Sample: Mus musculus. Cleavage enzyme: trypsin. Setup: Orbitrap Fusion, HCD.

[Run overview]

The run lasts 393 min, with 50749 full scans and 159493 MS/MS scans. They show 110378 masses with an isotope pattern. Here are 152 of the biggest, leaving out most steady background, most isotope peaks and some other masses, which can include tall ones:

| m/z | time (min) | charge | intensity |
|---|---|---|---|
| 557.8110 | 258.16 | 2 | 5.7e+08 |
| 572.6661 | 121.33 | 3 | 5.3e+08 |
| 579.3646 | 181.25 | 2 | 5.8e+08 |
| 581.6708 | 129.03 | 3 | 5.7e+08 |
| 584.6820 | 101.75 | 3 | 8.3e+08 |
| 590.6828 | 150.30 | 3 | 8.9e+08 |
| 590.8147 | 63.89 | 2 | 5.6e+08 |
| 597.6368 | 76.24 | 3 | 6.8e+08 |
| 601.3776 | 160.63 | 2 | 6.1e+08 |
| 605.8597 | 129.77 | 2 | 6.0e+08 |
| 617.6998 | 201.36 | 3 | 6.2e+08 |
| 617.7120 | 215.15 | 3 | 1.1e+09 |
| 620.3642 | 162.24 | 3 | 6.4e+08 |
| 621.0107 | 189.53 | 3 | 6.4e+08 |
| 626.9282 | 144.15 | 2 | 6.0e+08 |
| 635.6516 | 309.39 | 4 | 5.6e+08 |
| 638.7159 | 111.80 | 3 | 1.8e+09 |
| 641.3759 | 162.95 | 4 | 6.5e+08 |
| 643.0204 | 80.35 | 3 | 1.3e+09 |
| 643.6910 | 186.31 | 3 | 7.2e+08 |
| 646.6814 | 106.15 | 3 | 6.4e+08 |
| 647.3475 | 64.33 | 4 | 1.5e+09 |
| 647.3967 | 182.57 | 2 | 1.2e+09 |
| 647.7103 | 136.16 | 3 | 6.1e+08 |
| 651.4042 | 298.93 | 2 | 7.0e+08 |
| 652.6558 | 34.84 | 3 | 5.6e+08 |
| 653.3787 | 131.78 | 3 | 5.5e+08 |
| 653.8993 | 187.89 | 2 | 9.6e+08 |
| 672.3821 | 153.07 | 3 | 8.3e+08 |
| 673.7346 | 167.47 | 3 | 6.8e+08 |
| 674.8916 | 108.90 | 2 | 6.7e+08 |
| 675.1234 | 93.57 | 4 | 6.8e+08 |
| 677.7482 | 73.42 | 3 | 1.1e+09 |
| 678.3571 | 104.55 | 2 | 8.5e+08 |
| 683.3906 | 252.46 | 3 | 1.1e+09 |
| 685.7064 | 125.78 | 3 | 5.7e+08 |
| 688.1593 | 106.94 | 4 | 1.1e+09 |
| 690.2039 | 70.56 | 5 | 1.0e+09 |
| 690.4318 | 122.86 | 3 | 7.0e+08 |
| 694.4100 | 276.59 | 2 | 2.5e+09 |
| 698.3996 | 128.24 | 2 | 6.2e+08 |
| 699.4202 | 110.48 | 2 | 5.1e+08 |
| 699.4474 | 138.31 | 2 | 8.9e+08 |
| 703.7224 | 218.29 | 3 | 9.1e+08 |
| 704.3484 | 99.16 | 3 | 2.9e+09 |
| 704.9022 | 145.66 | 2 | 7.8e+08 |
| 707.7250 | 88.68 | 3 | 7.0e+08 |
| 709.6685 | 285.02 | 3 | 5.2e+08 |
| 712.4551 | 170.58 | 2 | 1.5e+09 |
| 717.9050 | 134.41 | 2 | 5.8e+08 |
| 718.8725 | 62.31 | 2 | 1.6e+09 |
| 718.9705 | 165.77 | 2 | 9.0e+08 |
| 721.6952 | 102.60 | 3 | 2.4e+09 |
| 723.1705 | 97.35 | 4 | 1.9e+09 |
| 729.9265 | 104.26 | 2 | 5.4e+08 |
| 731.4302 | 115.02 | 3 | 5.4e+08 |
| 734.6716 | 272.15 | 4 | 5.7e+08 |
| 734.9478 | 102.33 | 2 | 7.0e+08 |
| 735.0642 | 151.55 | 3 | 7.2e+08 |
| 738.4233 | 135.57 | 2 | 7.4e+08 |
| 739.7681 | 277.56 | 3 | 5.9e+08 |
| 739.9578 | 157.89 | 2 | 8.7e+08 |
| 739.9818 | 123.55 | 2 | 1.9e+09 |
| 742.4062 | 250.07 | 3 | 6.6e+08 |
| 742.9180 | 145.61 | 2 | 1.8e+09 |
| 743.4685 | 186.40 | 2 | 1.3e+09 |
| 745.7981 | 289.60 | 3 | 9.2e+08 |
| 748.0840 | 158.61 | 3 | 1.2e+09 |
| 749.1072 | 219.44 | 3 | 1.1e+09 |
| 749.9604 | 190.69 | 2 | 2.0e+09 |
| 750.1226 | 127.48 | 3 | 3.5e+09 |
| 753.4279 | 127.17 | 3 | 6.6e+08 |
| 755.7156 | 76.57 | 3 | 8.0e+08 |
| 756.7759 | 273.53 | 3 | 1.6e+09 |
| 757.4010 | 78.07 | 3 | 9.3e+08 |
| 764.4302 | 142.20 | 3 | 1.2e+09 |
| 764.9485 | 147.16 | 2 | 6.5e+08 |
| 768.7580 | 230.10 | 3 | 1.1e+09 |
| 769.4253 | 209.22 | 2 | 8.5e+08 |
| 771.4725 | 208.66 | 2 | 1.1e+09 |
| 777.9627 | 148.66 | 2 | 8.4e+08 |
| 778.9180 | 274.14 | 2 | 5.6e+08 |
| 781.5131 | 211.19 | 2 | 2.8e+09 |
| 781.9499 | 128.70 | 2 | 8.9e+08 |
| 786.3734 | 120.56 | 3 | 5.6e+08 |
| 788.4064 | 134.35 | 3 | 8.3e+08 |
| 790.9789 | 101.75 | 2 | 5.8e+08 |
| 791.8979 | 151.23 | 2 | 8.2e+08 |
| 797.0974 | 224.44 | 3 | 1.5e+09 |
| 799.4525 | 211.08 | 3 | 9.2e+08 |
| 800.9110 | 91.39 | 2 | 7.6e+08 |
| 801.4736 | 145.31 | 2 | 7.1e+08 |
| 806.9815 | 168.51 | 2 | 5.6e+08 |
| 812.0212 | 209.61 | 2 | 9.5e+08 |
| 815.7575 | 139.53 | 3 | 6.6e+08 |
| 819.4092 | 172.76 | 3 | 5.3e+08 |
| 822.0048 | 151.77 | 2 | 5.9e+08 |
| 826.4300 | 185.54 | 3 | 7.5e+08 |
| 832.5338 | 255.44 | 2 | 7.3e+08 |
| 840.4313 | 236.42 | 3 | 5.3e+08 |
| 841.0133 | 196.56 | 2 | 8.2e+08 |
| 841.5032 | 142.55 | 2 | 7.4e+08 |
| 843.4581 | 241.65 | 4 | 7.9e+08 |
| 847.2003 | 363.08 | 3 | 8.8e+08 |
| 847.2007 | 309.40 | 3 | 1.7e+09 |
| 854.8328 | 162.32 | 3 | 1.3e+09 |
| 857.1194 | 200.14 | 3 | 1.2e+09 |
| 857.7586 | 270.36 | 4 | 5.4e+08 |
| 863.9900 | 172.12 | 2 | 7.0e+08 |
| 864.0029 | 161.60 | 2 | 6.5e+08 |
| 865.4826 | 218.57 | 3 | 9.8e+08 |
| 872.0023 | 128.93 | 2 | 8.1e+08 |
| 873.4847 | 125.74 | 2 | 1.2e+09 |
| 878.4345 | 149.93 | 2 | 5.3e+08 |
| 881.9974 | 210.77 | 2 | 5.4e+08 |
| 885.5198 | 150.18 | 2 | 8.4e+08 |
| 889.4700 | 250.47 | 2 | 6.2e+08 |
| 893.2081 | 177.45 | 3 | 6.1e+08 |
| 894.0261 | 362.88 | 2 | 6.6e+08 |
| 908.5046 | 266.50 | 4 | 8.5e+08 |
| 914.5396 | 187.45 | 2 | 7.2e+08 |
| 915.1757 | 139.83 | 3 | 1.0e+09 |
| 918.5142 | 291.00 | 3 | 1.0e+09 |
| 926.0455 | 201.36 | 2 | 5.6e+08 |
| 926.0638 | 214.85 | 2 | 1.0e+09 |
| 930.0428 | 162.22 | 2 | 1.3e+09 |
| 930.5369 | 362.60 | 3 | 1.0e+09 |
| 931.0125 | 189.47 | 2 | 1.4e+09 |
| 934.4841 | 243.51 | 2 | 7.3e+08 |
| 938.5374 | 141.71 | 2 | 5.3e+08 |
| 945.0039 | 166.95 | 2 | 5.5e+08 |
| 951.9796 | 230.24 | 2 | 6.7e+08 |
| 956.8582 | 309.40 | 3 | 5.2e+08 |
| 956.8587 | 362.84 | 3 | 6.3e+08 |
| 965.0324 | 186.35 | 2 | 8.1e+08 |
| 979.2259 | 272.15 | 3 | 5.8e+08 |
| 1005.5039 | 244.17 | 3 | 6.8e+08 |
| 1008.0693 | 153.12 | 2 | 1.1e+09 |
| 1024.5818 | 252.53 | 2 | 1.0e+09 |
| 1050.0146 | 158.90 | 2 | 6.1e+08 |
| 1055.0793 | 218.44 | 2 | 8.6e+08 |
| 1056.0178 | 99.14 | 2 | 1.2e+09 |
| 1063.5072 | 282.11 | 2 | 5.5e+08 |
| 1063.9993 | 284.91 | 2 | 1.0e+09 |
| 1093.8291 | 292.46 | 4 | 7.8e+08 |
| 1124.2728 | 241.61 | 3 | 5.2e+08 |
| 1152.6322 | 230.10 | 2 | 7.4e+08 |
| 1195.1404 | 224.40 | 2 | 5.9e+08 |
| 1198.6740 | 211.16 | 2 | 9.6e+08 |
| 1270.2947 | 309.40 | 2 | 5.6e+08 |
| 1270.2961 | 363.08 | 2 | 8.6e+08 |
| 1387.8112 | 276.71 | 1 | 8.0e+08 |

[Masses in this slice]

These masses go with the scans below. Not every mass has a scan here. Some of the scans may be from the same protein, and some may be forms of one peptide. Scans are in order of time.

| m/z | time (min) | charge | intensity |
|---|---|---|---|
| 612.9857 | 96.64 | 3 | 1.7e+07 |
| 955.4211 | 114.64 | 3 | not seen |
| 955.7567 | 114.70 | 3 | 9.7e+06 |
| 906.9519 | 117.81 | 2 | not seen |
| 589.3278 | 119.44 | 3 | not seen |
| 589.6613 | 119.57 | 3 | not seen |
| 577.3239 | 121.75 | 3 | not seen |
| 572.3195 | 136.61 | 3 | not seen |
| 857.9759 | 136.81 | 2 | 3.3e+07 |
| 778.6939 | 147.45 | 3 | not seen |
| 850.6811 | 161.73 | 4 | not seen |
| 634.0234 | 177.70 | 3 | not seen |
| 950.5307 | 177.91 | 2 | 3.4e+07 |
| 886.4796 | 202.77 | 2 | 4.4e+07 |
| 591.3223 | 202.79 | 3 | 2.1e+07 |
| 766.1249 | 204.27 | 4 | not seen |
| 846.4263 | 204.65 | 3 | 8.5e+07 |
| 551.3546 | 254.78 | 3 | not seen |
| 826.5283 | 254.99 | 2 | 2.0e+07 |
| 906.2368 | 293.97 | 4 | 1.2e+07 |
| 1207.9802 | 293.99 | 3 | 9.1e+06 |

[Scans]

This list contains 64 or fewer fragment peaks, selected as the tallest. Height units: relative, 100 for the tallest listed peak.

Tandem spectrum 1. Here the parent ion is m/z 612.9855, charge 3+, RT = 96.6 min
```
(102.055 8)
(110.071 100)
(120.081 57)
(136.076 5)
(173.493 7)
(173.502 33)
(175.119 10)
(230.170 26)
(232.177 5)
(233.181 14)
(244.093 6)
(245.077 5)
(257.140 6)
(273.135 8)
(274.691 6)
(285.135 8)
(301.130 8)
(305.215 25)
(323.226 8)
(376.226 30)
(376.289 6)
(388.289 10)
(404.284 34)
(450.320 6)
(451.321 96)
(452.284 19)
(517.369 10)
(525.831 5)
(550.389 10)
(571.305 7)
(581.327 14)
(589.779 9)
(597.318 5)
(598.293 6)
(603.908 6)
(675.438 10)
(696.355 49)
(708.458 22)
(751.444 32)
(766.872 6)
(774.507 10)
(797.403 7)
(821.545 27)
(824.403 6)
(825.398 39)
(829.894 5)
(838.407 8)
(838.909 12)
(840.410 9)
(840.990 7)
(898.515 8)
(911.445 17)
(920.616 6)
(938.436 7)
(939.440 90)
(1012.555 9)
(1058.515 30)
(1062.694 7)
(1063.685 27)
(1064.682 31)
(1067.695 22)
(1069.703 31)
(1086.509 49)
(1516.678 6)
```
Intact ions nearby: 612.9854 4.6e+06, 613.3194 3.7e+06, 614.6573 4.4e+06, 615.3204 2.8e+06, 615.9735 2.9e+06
Plausible peptides:
1. (+304.21)-FEDENFHYK(+304.21), high
Peak annotations: 102.055: imm. E, 110.071: imm. H, 120.081: imm. F, 136.076: imm. Y, 244.093: int(EN), 245.077: int(ED), 257.140: int(FH-CO), 273.135: int(HY-CO), 285.135: int(FH), 301.130: int(HY), 305.215: cleaved tag, 376.226: y3²⁺, 451.321: y1, 452.284: b1, 571.305: y6²⁺, 581.327: b2, 696.355: b3, 751.444: y3, 797.403: a4, 825.398: b4, 898.515: y4, 911.445: a5, 939.440: b5, 1012.555: y5, 1058.515: a6, 1086.509: b6

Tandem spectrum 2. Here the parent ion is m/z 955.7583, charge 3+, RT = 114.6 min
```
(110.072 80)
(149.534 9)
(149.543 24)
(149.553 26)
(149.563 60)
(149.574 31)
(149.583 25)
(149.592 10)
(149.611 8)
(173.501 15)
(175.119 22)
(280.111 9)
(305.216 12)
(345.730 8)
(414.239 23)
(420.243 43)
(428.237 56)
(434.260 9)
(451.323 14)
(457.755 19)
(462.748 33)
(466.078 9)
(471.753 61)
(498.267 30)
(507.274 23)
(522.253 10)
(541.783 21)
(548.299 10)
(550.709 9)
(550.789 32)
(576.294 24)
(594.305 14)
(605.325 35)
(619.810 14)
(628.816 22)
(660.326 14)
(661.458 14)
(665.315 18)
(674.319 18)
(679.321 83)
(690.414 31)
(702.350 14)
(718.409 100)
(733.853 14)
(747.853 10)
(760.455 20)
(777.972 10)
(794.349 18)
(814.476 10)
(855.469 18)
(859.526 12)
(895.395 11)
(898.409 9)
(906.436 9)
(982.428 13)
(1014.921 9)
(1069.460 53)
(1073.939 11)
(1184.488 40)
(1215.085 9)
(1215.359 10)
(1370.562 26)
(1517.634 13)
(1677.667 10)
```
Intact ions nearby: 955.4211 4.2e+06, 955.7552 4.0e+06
Plausible peptides:
1. (+304.21)-N(+0.98)GAGLHSASSC(+57.02)FWDSSTDGSC(+57.02)TVR at M+1, fairly high
Peak annotations: 110.072: imm. H, 175.119: y1, 305.216: cleaved tag, 420.243: b1, 428.237: b6²⁺, 462.748: b7-H2O²⁺, 471.753: b7²⁺, 498.267: b8-H2O²⁺, 507.274: b8²⁺, 541.783: b9-H2O²⁺, 548.299: b3, 550.789: b9²⁺, 594.305: b10²⁺, 605.325: b4, 665.315: b11-H2O²⁺, 674.319: b11²⁺, 679.321: y6, 690.414: a5, 718.409: b5, 747.853: b12²⁺, 794.349: y7, 855.469: b6, 895.395: y8, 898.409: b14²⁺, 982.428: y9, 1069.460: y10, 1073.939: y19²⁺, 1184.488: y11, 1370.562: y12, 1517.634: y13, 1677.667: y14

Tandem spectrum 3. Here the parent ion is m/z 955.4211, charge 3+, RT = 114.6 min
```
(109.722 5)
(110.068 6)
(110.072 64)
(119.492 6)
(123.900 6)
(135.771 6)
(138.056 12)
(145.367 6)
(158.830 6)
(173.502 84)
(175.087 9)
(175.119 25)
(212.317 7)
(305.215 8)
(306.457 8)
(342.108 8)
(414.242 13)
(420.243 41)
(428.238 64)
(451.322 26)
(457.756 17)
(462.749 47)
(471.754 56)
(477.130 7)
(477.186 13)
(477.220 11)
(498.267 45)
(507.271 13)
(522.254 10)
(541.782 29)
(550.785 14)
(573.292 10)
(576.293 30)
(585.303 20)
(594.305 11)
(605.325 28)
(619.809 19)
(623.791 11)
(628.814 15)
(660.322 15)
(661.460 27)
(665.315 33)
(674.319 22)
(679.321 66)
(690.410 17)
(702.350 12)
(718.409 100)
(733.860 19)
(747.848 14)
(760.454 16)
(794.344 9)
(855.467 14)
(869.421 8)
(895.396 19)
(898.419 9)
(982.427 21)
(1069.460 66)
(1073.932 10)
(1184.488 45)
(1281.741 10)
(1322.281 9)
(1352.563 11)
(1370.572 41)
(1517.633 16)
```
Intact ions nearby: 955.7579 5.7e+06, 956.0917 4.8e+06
Plausible peptides:
1. (+304.21)-N(+0.98)GAGLHSASSC(+57.02)FWDSSTDGSC(+57.02)TVR, high
Peak annotations: 110.072: imm. H, 175.119: y1, 305.215: cleaved tag, 420.243: b1, 428.238: b6²⁺, 462.749: b7-H2O²⁺, 471.754: b7²⁺, 498.267: b8-H2O²⁺, 507.271: b8²⁺, 541.782: b9-H2O²⁺, 550.785: b9²⁺, 585.303: b10-H2O²⁺, 594.305: b10²⁺, 605.325: b4, 665.315: b11-H2O²⁺, 674.319: b11²⁺, 679.321: y6, 690.410: a5, 718.409: b5, 747.848: b12²⁺, 794.344: y7, 855.467: b6, 895.396: y8, 982.427: y9, 1069.460: y10, 1073.932: y19²⁺, 1184.488: y11, 1352.563: y12-H2O, 1370.572: y12, 1517.633: y13

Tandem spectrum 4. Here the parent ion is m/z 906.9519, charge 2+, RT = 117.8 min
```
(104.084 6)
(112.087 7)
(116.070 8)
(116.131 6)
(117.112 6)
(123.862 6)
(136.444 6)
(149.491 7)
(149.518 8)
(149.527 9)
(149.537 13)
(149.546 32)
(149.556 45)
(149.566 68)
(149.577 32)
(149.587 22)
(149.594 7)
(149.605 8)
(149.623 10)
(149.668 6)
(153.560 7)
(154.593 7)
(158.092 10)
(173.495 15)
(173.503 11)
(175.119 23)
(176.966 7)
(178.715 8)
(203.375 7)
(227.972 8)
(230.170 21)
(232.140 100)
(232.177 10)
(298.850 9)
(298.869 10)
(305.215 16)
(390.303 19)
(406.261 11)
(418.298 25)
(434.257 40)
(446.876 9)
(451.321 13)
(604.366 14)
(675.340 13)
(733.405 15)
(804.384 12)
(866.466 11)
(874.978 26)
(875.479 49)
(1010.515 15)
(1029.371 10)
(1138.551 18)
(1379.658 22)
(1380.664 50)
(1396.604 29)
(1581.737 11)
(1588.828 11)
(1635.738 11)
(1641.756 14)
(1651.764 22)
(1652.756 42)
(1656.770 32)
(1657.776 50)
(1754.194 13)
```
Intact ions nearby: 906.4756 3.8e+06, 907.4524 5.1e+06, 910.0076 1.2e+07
Plausible peptides:
1. (+304.21)-IGEEFEEQTVDGR, high
Peak annotations: 112.087: imm. R-NH3, 158.092: y1-NH3, 175.119: y1, 232.140: y2, 305.215: cleaved tag, 390.303: a1, 418.298: b1, 604.366: b3, 675.340: y6, 733.405: b4, 804.384: y7, 1138.551: b7

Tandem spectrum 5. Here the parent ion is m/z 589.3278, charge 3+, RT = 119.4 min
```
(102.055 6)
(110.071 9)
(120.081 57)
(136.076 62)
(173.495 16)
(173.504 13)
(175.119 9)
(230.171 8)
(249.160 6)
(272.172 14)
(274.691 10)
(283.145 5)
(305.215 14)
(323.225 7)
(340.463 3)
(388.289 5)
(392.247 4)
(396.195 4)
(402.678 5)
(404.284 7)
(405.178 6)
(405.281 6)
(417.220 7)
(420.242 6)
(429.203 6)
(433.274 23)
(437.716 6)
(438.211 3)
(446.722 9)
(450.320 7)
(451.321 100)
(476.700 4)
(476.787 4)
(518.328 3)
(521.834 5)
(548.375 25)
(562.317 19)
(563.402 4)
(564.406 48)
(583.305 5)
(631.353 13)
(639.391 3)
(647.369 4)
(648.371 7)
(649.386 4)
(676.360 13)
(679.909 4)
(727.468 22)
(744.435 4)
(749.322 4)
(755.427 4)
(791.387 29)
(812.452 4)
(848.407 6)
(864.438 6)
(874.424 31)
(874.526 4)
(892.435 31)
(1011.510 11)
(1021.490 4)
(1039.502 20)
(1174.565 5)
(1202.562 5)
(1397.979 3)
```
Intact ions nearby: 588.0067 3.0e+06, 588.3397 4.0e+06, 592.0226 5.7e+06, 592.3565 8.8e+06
Plausible peptides:
1. (+304.21)-QENDTFYIK(+304.21), high
Peak annotations: 102.055: imm. E, 120.081: imm. F, 136.076: imm. Y, 305.215: cleaved tag, 405.281: a1, 433.274: b1, 451.321: y1, 562.317: b2, 564.406: y2, 648.371: a3, 676.360: b3, 727.468: y3, 791.387: b4, 864.438: a5, 874.424: b5-H2O, 892.435: b5, 1011.510: a6, 1021.490: b6-H2O, 1039.502: b6, 1174.565: a7, 1202.562: b7

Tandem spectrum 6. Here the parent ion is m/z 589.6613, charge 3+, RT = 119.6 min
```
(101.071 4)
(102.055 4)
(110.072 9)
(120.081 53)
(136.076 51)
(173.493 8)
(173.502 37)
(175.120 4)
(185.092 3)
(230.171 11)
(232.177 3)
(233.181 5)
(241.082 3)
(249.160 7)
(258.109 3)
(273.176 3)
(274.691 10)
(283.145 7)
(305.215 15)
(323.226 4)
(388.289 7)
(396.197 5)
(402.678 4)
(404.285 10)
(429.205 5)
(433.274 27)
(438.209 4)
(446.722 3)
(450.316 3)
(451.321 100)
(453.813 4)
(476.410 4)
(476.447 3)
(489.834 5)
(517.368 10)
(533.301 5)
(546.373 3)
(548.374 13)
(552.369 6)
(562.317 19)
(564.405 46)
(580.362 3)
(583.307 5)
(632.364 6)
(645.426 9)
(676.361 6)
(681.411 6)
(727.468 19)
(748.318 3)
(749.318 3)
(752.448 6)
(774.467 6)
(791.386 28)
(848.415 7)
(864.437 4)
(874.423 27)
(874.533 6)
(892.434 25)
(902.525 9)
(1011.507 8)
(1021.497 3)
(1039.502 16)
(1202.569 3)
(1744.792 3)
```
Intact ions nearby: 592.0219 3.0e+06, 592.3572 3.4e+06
Plausible peptides:
1. (+304.21)-QENDTFYIK(+304.21) at M+1, high
Peak annotations: 101.071: imm. Q, 102.055: imm. E, 120.081: imm. F, 136.076: imm. Y, 305.215: cleaved tag, 433.274: b1, 451.321: y1, 562.317: b2, 564.405: y2, 676.361: b3, 727.468: y3, 791.386: b4, 864.437: a5, 874.423: b5-H2O, 874.533: y4, 892.434: b5, 1011.507: a6, 1021.497: b6-H2O, 1039.502: b6, 1202.569: b7

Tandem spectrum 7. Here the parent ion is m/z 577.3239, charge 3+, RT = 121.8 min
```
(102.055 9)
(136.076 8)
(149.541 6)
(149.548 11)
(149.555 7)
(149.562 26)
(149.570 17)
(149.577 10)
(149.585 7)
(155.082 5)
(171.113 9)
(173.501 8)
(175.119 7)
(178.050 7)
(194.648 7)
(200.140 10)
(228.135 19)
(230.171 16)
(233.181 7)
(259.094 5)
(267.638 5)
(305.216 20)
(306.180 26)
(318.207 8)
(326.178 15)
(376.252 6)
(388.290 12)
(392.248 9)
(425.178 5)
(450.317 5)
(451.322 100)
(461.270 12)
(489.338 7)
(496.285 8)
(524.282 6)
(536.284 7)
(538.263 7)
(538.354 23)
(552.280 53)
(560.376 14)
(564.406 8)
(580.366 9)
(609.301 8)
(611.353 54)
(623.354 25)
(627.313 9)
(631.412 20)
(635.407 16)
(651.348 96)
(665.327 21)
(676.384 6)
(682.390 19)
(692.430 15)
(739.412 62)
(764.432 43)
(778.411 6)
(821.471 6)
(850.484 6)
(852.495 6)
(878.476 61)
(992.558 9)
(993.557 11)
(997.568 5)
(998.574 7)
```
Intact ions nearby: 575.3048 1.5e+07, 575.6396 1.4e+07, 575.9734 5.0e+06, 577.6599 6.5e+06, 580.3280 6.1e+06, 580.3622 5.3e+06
Plausible peptides:
1. (+304.21)-SC(+57.02)VLNIGAC(+57.02)K(+304.21), high
Peak annotations: 171.113: int(IG), 200.140: int(LN-CO), 228.135: int(LN), 305.216: cleaved tag, 306.180: y2²⁺, 392.248: b1, 451.322: y1, 524.282: a2, 552.280: b2, 611.353: y2, 623.354: a3, 651.348: b3, 682.390: y3, 739.412: y4, 764.432: b4, 850.484: a5, 852.495: y5, 878.476: b5

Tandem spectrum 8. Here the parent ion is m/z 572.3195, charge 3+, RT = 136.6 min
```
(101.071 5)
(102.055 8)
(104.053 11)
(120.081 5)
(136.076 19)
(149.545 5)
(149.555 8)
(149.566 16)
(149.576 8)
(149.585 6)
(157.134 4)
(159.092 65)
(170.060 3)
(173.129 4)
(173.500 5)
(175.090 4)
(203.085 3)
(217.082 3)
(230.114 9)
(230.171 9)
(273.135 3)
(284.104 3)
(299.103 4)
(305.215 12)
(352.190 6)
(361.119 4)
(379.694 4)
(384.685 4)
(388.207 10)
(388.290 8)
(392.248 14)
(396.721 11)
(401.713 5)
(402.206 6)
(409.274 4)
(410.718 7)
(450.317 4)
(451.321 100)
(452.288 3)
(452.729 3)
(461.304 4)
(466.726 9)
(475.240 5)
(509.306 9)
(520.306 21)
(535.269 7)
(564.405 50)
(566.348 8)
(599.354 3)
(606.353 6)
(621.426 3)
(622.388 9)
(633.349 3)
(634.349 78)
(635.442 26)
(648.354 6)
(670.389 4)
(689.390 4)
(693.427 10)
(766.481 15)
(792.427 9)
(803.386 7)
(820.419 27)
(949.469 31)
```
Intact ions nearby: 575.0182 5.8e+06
Plausible peptides:
1. (+304.21)-SQNWEMAIK(+304.21), high
Peak annotations: 101.071: imm. Q, 102.055: imm. E, 104.053: imm. M, 159.092: imm. W, 175.090: int(MA-CO), 203.085: int(MA), 305.215: cleaved tag, 392.248: b1, 451.321: y1, 520.306: b2, 564.405: y2, 606.353: a3, 634.349: b3, 635.442: y3, 766.481: y4, 949.469: b5

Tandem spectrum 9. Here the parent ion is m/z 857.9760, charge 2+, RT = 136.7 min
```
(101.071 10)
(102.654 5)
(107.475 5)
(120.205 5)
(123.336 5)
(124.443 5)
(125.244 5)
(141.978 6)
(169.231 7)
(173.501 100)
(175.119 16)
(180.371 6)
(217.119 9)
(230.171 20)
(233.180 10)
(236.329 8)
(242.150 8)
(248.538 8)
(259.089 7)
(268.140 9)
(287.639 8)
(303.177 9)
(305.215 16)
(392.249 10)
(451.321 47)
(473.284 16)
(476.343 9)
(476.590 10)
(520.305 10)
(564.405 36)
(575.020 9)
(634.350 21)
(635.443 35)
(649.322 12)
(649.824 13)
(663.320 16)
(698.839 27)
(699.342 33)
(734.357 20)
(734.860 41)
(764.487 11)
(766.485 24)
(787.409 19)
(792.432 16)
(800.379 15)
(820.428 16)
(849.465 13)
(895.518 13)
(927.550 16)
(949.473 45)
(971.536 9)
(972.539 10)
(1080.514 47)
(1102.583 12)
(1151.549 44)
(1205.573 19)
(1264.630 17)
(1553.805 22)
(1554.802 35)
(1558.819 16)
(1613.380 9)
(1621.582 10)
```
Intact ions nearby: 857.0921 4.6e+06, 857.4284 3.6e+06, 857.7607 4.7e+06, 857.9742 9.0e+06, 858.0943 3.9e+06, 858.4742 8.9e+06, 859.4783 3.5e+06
The same neutral mass as scan 8, in a different charge state and at about the same time. Recurring here: that scan's b1, b2, b3, b5, y1, y2, y3 and y4.
Plausible peptides:
1. (+304.21)-SQNWEMAIK(+304.21), high
Peak annotations: 101.071: imm. Q, 305.215: cleaved tag, 392.249: b1, 451.321: y1, 520.305: b2, 564.405: y2, 634.350: b3, 635.443: y3, 766.485: y4, 792.432: a4, 820.428: b4, 849.465: precursor-NH3²⁺, 949.473: b5, 1080.514: b6, 1151.549: b7, 1264.630: b8

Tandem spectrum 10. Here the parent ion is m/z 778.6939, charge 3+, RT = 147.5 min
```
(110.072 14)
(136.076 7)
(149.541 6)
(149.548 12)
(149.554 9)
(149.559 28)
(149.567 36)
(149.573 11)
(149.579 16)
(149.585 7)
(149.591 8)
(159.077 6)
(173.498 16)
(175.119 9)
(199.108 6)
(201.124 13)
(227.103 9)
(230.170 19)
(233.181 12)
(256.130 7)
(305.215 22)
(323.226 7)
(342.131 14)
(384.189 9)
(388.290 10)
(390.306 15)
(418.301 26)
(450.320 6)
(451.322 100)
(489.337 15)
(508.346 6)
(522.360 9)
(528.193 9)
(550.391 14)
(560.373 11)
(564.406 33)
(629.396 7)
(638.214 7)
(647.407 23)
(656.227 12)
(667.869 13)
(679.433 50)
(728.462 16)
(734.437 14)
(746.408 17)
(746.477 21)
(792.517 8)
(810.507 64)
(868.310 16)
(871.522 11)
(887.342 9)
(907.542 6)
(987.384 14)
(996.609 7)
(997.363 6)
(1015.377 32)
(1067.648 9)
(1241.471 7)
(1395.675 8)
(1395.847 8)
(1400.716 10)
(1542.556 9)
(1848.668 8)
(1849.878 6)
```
Plausible peptides:
1. DGSGDSHPDFPEDADIDLK(+304.21), high
Peak annotations: 110.072: imm. H, 305.215: cleaved tag, 342.131: int(PED), 451.322: y1, 528.193: int(PEDAD), 564.406: y2, 638.214: b7-H2O, 656.227: b7, 679.433: y3, 792.517: y4, 868.310: b9, 907.542: y5, 987.384: a10, 997.363: b10-H2O, 1015.377: b10, 1241.471: b12, 1542.556: b15

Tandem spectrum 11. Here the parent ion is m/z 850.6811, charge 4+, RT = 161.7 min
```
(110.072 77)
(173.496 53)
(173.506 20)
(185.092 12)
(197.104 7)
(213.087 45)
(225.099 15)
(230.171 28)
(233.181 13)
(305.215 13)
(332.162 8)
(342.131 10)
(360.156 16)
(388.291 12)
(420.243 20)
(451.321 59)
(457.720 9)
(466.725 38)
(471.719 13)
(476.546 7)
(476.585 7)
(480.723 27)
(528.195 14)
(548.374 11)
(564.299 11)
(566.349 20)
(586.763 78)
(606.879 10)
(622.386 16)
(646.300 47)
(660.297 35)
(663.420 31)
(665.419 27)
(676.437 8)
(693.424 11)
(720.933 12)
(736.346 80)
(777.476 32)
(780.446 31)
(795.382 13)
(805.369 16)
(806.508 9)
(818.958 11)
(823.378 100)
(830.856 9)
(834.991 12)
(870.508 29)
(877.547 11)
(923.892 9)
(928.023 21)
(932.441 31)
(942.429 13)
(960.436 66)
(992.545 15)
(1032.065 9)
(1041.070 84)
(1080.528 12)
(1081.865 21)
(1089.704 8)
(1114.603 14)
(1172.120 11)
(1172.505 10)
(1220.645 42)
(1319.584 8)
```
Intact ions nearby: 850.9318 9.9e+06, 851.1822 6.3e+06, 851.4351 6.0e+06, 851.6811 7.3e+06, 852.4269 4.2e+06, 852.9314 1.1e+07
Plausible peptides:
1. (+304.21)-DGSGDSHPDFPEDADIDLK(+304.21)DVDK(+304.21), high
Peak annotations: 110.072: imm. H, 185.092: int(PD-CO), 197.104: int(SH-CO), 213.087: int(PD), 225.099: int(SH), 305.215: cleaved tag, 342.131: int(PED), 360.156: int(PDF), 420.243: b1, 451.321: y1, 471.719: b7-H2O²⁺, 480.723: b7²⁺, 528.195: int(PEDAD), 564.299: b3, 566.349: y2, 586.763: b9²⁺, 606.879: y5²⁺, 660.297: b10²⁺, 663.420: y6²⁺, 665.419: y3, 720.933: y7²⁺, 736.346: b5, 777.476: y8²⁺, 780.446: y4, 795.382: a6, 805.369: b6-H2O, 823.378: b6, 830.856: b13²⁺, 834.991: y9²⁺, 870.508: y10²⁺, 923.892: b15²⁺, 928.023: y11²⁺, 932.441: a7, 942.429: b7-H2O, 960.436: b7, 992.545: y12²⁺, 1032.065: y13-H2O²⁺, 1041.070: y13²⁺, 1114.603: y14²⁺, 1172.120: y15²⁺, 1220.645: y16²⁺, 1319.584: b10

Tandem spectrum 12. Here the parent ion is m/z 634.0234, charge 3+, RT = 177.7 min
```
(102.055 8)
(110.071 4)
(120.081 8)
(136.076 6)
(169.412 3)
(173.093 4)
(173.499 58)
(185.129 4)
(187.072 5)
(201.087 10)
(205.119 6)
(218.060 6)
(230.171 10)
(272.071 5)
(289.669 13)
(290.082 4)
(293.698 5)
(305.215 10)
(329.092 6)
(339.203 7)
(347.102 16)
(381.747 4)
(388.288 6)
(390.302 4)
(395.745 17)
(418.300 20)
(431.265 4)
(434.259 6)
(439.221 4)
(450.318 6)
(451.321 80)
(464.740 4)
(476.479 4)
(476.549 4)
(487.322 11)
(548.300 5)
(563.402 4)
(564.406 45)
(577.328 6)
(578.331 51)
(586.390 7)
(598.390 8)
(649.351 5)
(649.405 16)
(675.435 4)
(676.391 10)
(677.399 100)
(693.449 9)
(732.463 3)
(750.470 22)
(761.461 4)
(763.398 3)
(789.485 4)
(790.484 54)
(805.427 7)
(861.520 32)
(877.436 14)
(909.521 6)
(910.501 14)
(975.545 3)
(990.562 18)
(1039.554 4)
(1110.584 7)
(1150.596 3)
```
Plausible peptides:
1. (+304.21)-LC(+57.02)VIAEC(+57.02)GELK(+304.21), high
Peak annotations: 102.055: imm. E, 173.093: int(AE-CO), 185.129: int(IA), 187.072: int(GE), 201.087: int(AE), 218.060: int(C(+57.02)G), 272.071: int(EC(+57.02)-H2O), 290.082: int(EC(+57.02)), 305.215: cleaved tag, 329.092: int(EC(+57.02)G-H2O), 347.102: int(EC(+57.02)G), 390.302: a1, 418.300: b1, 451.321: y1, 564.406: y2, 578.331: b2, 649.405: a3, 675.435: y3-H2O, 677.399: b3, 693.449: y3, 732.463: y4-H2O, 750.470: y4, 790.484: b4, 861.520: b5, 910.501: y5, 990.562: b6, 1039.554: y6, 1110.584: y7, 1150.596: b7

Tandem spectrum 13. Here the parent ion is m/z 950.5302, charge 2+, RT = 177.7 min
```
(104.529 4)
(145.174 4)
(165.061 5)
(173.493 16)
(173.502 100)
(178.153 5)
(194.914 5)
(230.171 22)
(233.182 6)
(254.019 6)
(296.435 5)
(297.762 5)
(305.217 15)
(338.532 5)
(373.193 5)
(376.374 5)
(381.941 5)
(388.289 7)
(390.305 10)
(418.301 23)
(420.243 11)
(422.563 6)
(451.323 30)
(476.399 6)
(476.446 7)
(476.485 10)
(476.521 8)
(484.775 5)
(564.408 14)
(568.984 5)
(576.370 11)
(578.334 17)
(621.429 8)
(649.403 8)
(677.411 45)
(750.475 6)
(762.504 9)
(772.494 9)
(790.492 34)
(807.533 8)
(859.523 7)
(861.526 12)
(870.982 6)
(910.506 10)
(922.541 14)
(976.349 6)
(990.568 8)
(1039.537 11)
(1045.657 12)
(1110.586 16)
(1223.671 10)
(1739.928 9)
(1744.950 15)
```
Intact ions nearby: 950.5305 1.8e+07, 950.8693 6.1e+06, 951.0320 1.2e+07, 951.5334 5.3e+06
The same neutral mass as scan 12, in a different charge state and at about the same time. Shared peaks include that scan's b4, b5, b6, y1, y2, y4, y5 and y7.
Plausible peptides:
1. (+304.21)-LC(+57.02)VIAEC(+57.02)GELK(+304.21), high
Peak annotations: 305.217: cleaved tag, 373.193: int(C(+57.02)VI), 390.305: a1, 418.301: b1, 451.323: y1, 564.408: y2, 578.334: b2, 649.403: a3, 750.475: y4, 790.492: b4, 861.526: b5, 910.506: y5, 990.568: b6, 1110.586: y7, 1223.671: y8

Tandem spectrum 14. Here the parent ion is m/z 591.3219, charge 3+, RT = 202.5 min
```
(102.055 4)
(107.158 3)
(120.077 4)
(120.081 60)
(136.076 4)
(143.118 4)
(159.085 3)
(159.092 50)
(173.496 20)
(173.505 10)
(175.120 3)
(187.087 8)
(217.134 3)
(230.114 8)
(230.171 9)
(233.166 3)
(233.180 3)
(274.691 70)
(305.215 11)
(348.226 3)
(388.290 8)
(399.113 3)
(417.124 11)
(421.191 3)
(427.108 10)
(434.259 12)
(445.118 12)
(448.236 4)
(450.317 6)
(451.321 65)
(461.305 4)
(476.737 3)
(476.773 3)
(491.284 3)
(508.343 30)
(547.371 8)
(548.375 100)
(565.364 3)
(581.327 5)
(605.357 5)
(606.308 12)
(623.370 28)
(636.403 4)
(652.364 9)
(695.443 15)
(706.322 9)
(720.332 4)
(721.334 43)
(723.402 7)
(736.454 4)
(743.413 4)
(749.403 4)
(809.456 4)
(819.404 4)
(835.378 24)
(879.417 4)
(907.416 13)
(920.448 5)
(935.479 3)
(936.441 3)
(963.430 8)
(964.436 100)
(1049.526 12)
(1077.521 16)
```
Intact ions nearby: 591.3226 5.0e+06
Plausible peptides:
1. (+304.21)-EGDDWGIFPK(+304.21), high
Peak annotations: 102.055: imm. E, 120.081: imm. F, 159.092: imm. W, 274.691: y2²⁺, 305.215: cleaved tag, 348.226: y3²⁺, 434.259: b1, 451.321: y1, 491.284: b2, 548.375: y2, 606.308: b3, 695.443: y3, 721.334: b4, 879.417: a5, 907.416: b5, 936.441: a6, 964.436: b6, 1049.526: a7, 1077.521: b7

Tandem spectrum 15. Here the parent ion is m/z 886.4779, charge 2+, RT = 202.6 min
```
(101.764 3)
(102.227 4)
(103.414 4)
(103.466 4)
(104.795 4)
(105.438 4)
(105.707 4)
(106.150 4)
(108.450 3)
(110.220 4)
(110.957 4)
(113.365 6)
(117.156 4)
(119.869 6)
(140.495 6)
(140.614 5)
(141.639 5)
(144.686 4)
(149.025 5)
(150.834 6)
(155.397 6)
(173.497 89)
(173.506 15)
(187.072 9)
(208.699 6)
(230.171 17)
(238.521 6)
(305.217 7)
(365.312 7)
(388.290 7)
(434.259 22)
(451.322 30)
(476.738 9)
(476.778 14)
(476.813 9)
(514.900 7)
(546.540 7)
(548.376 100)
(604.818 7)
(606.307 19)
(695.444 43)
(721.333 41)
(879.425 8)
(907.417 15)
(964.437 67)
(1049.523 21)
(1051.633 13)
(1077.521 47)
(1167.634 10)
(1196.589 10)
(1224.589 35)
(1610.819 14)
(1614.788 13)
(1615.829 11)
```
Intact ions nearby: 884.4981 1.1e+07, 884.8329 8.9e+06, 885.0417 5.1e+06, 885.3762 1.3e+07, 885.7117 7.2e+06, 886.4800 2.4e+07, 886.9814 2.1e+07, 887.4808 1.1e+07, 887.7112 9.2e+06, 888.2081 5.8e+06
The same neutral mass as scan 14, in a different charge state and at about the same time. The peaks in common include scan 14's b3, b4, b5, b6, b7, y1, y2 and y3.
Plausible peptides:
1. (+304.21)-EGDDWGIFPK(+304.21), high
Peak annotations: 305.217: cleaved tag, 434.259: b1, 451.322: y1, 548.376: y2, 606.307: b3, 695.444: y3, 721.333: b4, 879.425: a5, 907.417: b5, 964.437: b6, 1049.523: a7, 1051.633: y6, 1077.521: b7, 1196.589: a8, 1224.589: b8

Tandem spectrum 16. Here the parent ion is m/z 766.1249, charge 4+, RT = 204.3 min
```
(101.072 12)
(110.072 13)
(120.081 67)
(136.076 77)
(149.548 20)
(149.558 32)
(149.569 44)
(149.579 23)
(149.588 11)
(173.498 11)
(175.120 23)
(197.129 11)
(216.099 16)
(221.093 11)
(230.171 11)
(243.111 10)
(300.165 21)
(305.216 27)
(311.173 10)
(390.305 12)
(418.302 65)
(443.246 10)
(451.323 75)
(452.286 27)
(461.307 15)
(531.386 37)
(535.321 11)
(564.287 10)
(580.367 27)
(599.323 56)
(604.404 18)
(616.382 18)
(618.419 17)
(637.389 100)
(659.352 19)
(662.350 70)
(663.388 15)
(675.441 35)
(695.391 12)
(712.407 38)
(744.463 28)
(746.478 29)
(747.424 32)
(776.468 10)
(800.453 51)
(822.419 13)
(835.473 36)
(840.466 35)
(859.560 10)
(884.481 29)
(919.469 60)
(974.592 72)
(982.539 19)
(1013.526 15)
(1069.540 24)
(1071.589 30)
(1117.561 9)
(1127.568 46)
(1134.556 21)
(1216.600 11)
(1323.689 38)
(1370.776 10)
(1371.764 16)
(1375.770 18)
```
Plausible peptides:
1. (+304.21)-FM(+15.99)IQGGDFSNQN(+0.98)GTGGESIYGEK(+304.21), low
2. (+304.21)-FM(+15.99)IQGGDFSNQNGTGGESIYGEK(+304.21) at M+1, very low
3. (+304.21)-FM(+15.99)IQGGDFSN(+0.98)QNGTGGESIYGEK(+304.21), very low
A deamidated peptide is hard to tell from a heavier isotope of the unmodified one.
Peak annotations (best match): 101.072: imm. Q, 120.081: imm. F, 136.076: imm. Y, 216.099: int(GTG), 243.111: int(QGG), 305.216: cleaved tag, 451.323: y1, 452.286: b1, 535.321: b2-CH4SO, 580.367: y2, 599.323: b2, 637.389: y3, 712.407: b3, 776.468: b4-CH4SO, 800.453: y4, 840.466: b4, 1069.540: b7, 1216.600: b8

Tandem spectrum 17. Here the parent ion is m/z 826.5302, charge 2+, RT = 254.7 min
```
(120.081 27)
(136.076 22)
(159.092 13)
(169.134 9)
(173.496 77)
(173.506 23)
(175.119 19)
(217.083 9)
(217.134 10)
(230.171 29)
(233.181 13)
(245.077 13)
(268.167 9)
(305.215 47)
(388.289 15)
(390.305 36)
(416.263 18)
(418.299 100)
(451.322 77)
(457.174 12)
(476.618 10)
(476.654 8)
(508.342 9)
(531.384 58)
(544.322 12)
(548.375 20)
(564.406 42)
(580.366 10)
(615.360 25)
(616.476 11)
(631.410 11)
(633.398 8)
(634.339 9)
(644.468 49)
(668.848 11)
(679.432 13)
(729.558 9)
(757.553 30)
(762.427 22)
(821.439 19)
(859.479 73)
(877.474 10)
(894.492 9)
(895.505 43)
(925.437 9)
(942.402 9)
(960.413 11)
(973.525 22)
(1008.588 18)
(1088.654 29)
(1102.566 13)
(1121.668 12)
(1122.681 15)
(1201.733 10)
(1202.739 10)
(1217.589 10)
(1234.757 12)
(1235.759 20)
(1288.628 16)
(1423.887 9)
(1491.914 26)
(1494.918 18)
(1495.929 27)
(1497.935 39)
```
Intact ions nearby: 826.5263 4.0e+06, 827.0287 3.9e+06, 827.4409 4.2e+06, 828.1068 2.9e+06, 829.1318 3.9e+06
Plausible peptides:
1. (+304.21)-ILLISEDLK(+304.21), high
Peak annotations: 305.215: cleaved tag, 390.305: a1, 418.299: b1, 451.322: y1, 531.384: b2, 564.406: y2, 616.476: a3, 644.468: b3, 679.432: y3, 729.558: a4, 757.553: b4, 895.505: y5, 1008.588: y6, 1088.654: b7, 1121.668: y7, 1201.733: b8, 1202.739: b8 isotope, 1234.757: y8

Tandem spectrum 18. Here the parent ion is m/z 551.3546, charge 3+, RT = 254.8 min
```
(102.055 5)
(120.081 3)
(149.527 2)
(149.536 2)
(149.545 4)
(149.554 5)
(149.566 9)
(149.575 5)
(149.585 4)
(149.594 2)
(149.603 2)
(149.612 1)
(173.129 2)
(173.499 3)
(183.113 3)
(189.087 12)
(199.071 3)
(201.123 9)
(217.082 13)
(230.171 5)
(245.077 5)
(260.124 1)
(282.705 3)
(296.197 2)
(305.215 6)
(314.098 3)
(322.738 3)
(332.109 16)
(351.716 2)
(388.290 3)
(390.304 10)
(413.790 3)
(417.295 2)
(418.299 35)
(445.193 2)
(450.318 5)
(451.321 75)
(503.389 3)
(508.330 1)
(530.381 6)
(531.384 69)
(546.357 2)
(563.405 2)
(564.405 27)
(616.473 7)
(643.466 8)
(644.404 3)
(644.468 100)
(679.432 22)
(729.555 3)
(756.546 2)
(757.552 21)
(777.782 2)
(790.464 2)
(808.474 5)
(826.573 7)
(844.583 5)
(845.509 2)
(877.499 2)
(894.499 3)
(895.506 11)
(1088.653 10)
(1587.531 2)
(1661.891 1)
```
Same neutral mass as scan 17, at another charge and at about the same time. Shared peaks include scan 17's b2, b3, b4, b7, y1, y2, y3 and y5.
Plausible peptides:
1. (+304.21)-ILLISEDLK(+304.21), high
Peak annotations: 102.055: imm. E, 173.129: int(IS-CO), 183.113: int(IS-H2O), 189.087: int(SE-CO), 199.071: int(SE-H2O), 201.123: int(IS), 217.082: int(SE), 245.077: int(ED), 282.705: y2²⁺, 305.215: cleaved tag, 314.098: int(SED-H2O), 332.109: int(SED), 390.304: a1, 418.299: b1, 445.193: int(ISED), 451.321: y1, 503.389: a2, 531.384: b2, 564.405: y2, 616.473: a3, 644.468: b3, 679.432: y3, 729.555: a4, 757.552: b4, 790.464: y4-H2O, 808.474: y4, 826.573: b5-H2O, 844.583: b5, 877.499: y5-H2O, 895.506: y5, 1088.653: b7

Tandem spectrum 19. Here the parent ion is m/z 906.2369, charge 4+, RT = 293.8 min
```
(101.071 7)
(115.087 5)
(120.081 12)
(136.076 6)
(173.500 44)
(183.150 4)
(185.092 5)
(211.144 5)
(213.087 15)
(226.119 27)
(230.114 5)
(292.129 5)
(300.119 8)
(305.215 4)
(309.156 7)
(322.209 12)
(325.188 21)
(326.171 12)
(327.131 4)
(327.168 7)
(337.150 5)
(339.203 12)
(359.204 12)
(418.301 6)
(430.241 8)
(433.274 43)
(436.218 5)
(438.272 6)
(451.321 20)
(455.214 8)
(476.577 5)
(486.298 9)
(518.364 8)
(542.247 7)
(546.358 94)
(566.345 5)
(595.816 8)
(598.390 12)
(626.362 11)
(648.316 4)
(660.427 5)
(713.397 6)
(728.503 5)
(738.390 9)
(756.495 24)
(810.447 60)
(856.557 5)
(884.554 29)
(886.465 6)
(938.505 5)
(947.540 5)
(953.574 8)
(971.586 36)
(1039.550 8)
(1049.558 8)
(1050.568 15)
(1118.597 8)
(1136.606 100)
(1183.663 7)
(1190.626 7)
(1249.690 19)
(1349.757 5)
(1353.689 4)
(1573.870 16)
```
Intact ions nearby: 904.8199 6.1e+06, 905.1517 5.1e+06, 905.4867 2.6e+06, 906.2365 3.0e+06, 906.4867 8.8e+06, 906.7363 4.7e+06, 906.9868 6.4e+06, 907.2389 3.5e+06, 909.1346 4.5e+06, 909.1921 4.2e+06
Plausible peptides:
1. (+304.21)-QIPLQSPDLEFGSGFQPQVLPTQPSPVAPSR, high
Peak annotations: 101.071: imm. Q, 120.081: imm. F, 183.150: int(IP-CO), 185.092: int(SP), 211.144: int(IP), 213.087: int(PD), 226.119: int(QP), 230.114: int(TQ), 292.129: int(FGS), 300.119: int(SPD), 305.215: cleaved tag, 309.156: int(PTQ-H2O), 325.188: int(PQV), 326.171: int(PDL), 327.168: int(PTQ), 339.203: int(PLQ), 359.204: y3, 430.241: y4, 433.274: b1, 438.272: int(PQVL), 455.214: int(PDLE), 518.364: a2, 546.358: b2, 626.362: y6, 713.397: y7, 728.503: a4, 756.495: b4, 810.447: y8, 856.557: a5, 884.554: b5, 938.505: y9, 953.574: b6-H2O, 971.586: b6, 1039.550: y10, 1118.597: y11-H2O, 1136.606: y11, 1183.663: b8, 1249.690: y12, 1573.870: y15

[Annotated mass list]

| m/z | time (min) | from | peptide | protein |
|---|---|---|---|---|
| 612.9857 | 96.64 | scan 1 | (+304.21)-FEDENFHYK(+304.21) | Ppid |
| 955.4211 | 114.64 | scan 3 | (+304.21)-N(+0.98)GAGLHSASSC(+57.02)FWDSSTDGSC(+57.02)TVR | Dynlt1 |
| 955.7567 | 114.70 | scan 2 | (+304.21)-N(+0.98)GAGLHSASSC(+57.02)FWDSSTDGSC(+57.02)TVR at M+1 | Dynlt1 |
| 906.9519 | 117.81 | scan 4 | (+304.21)-IGEEFEEQTVDGR | Crabp2 |
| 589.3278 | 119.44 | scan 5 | (+304.21)-QENDTFYIK(+304.21) | Crabp2 |
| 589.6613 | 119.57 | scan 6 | (+304.21)-QENDTFYIK(+304.21) at M+1 | Crabp2 |
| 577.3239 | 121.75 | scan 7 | (+304.21)-SC(+57.02)VLNIGAC(+57.02)K(+304.21) | Ppid |
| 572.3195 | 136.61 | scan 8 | (+304.21)-SQNWEMAIK(+304.21) | Ppid |
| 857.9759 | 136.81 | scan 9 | (+304.21)-SQNWEMAIK(+304.21) | Ppid |
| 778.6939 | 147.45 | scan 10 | DGSGDSHPDFPEDADIDLK(+304.21) | Ppid |
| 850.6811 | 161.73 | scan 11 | (+304.21)-DGSGDSHPDFPEDADIDLK(+304.21)DVDK(+304.21) | Ppid |
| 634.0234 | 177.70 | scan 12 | (+304.21)-LC(+57.02)VIAEC(+57.02)GELK(+304.21) | Ppid |
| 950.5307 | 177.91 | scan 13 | (+304.21)-LC(+57.02)VIAEC(+57.02)GELK(+304.21) | Ppid |
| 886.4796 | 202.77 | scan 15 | (+304.21)-EGDDWGIFPK(+304.21) | Ppid |
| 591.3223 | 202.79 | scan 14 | (+304.21)-EGDDWGIFPK(+304.21) | Ppid |
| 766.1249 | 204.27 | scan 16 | (+304.21)-FM(+15.99)IQGGDFSNQN(+0.98)GTGGESIYGEK(+304.21) (uncertain) | Ppid |
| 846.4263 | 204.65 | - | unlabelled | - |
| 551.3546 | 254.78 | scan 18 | (+304.21)-ILLISEDLK(+304.21) | Ppid |
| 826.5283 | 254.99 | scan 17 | (+304.21)-ILLISEDLK(+304.21) | Ppid |
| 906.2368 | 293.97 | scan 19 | (+304.21)-QIPLQSPDLEFGSGFQPQVLPTQPSPVAPSR | Emc1 |
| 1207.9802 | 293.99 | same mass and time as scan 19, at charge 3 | (+304.21)-QIPLQSPDLEFGSGFQPQVLPTQPSPVAPSR | Emc1 |

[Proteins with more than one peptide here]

- Scans 1, 7, 8, 9, 10, 11, 12, 13, 14, 15, 16, 17 and 18: 9 peptides of Peptidyl-prolyl cis-trans isomerase D (Ppid, Q9CR16). These scans cover residues 80-111, 175-227, 236-244 and 274-283 of its 370 residues.
- Scans 4, 5 and 6: 2 peptides of Cellular retinoic acid-binding protein 2 (Crabp2, P22935). These scans cover residues 46-54 and 68-80 of its 138 residues.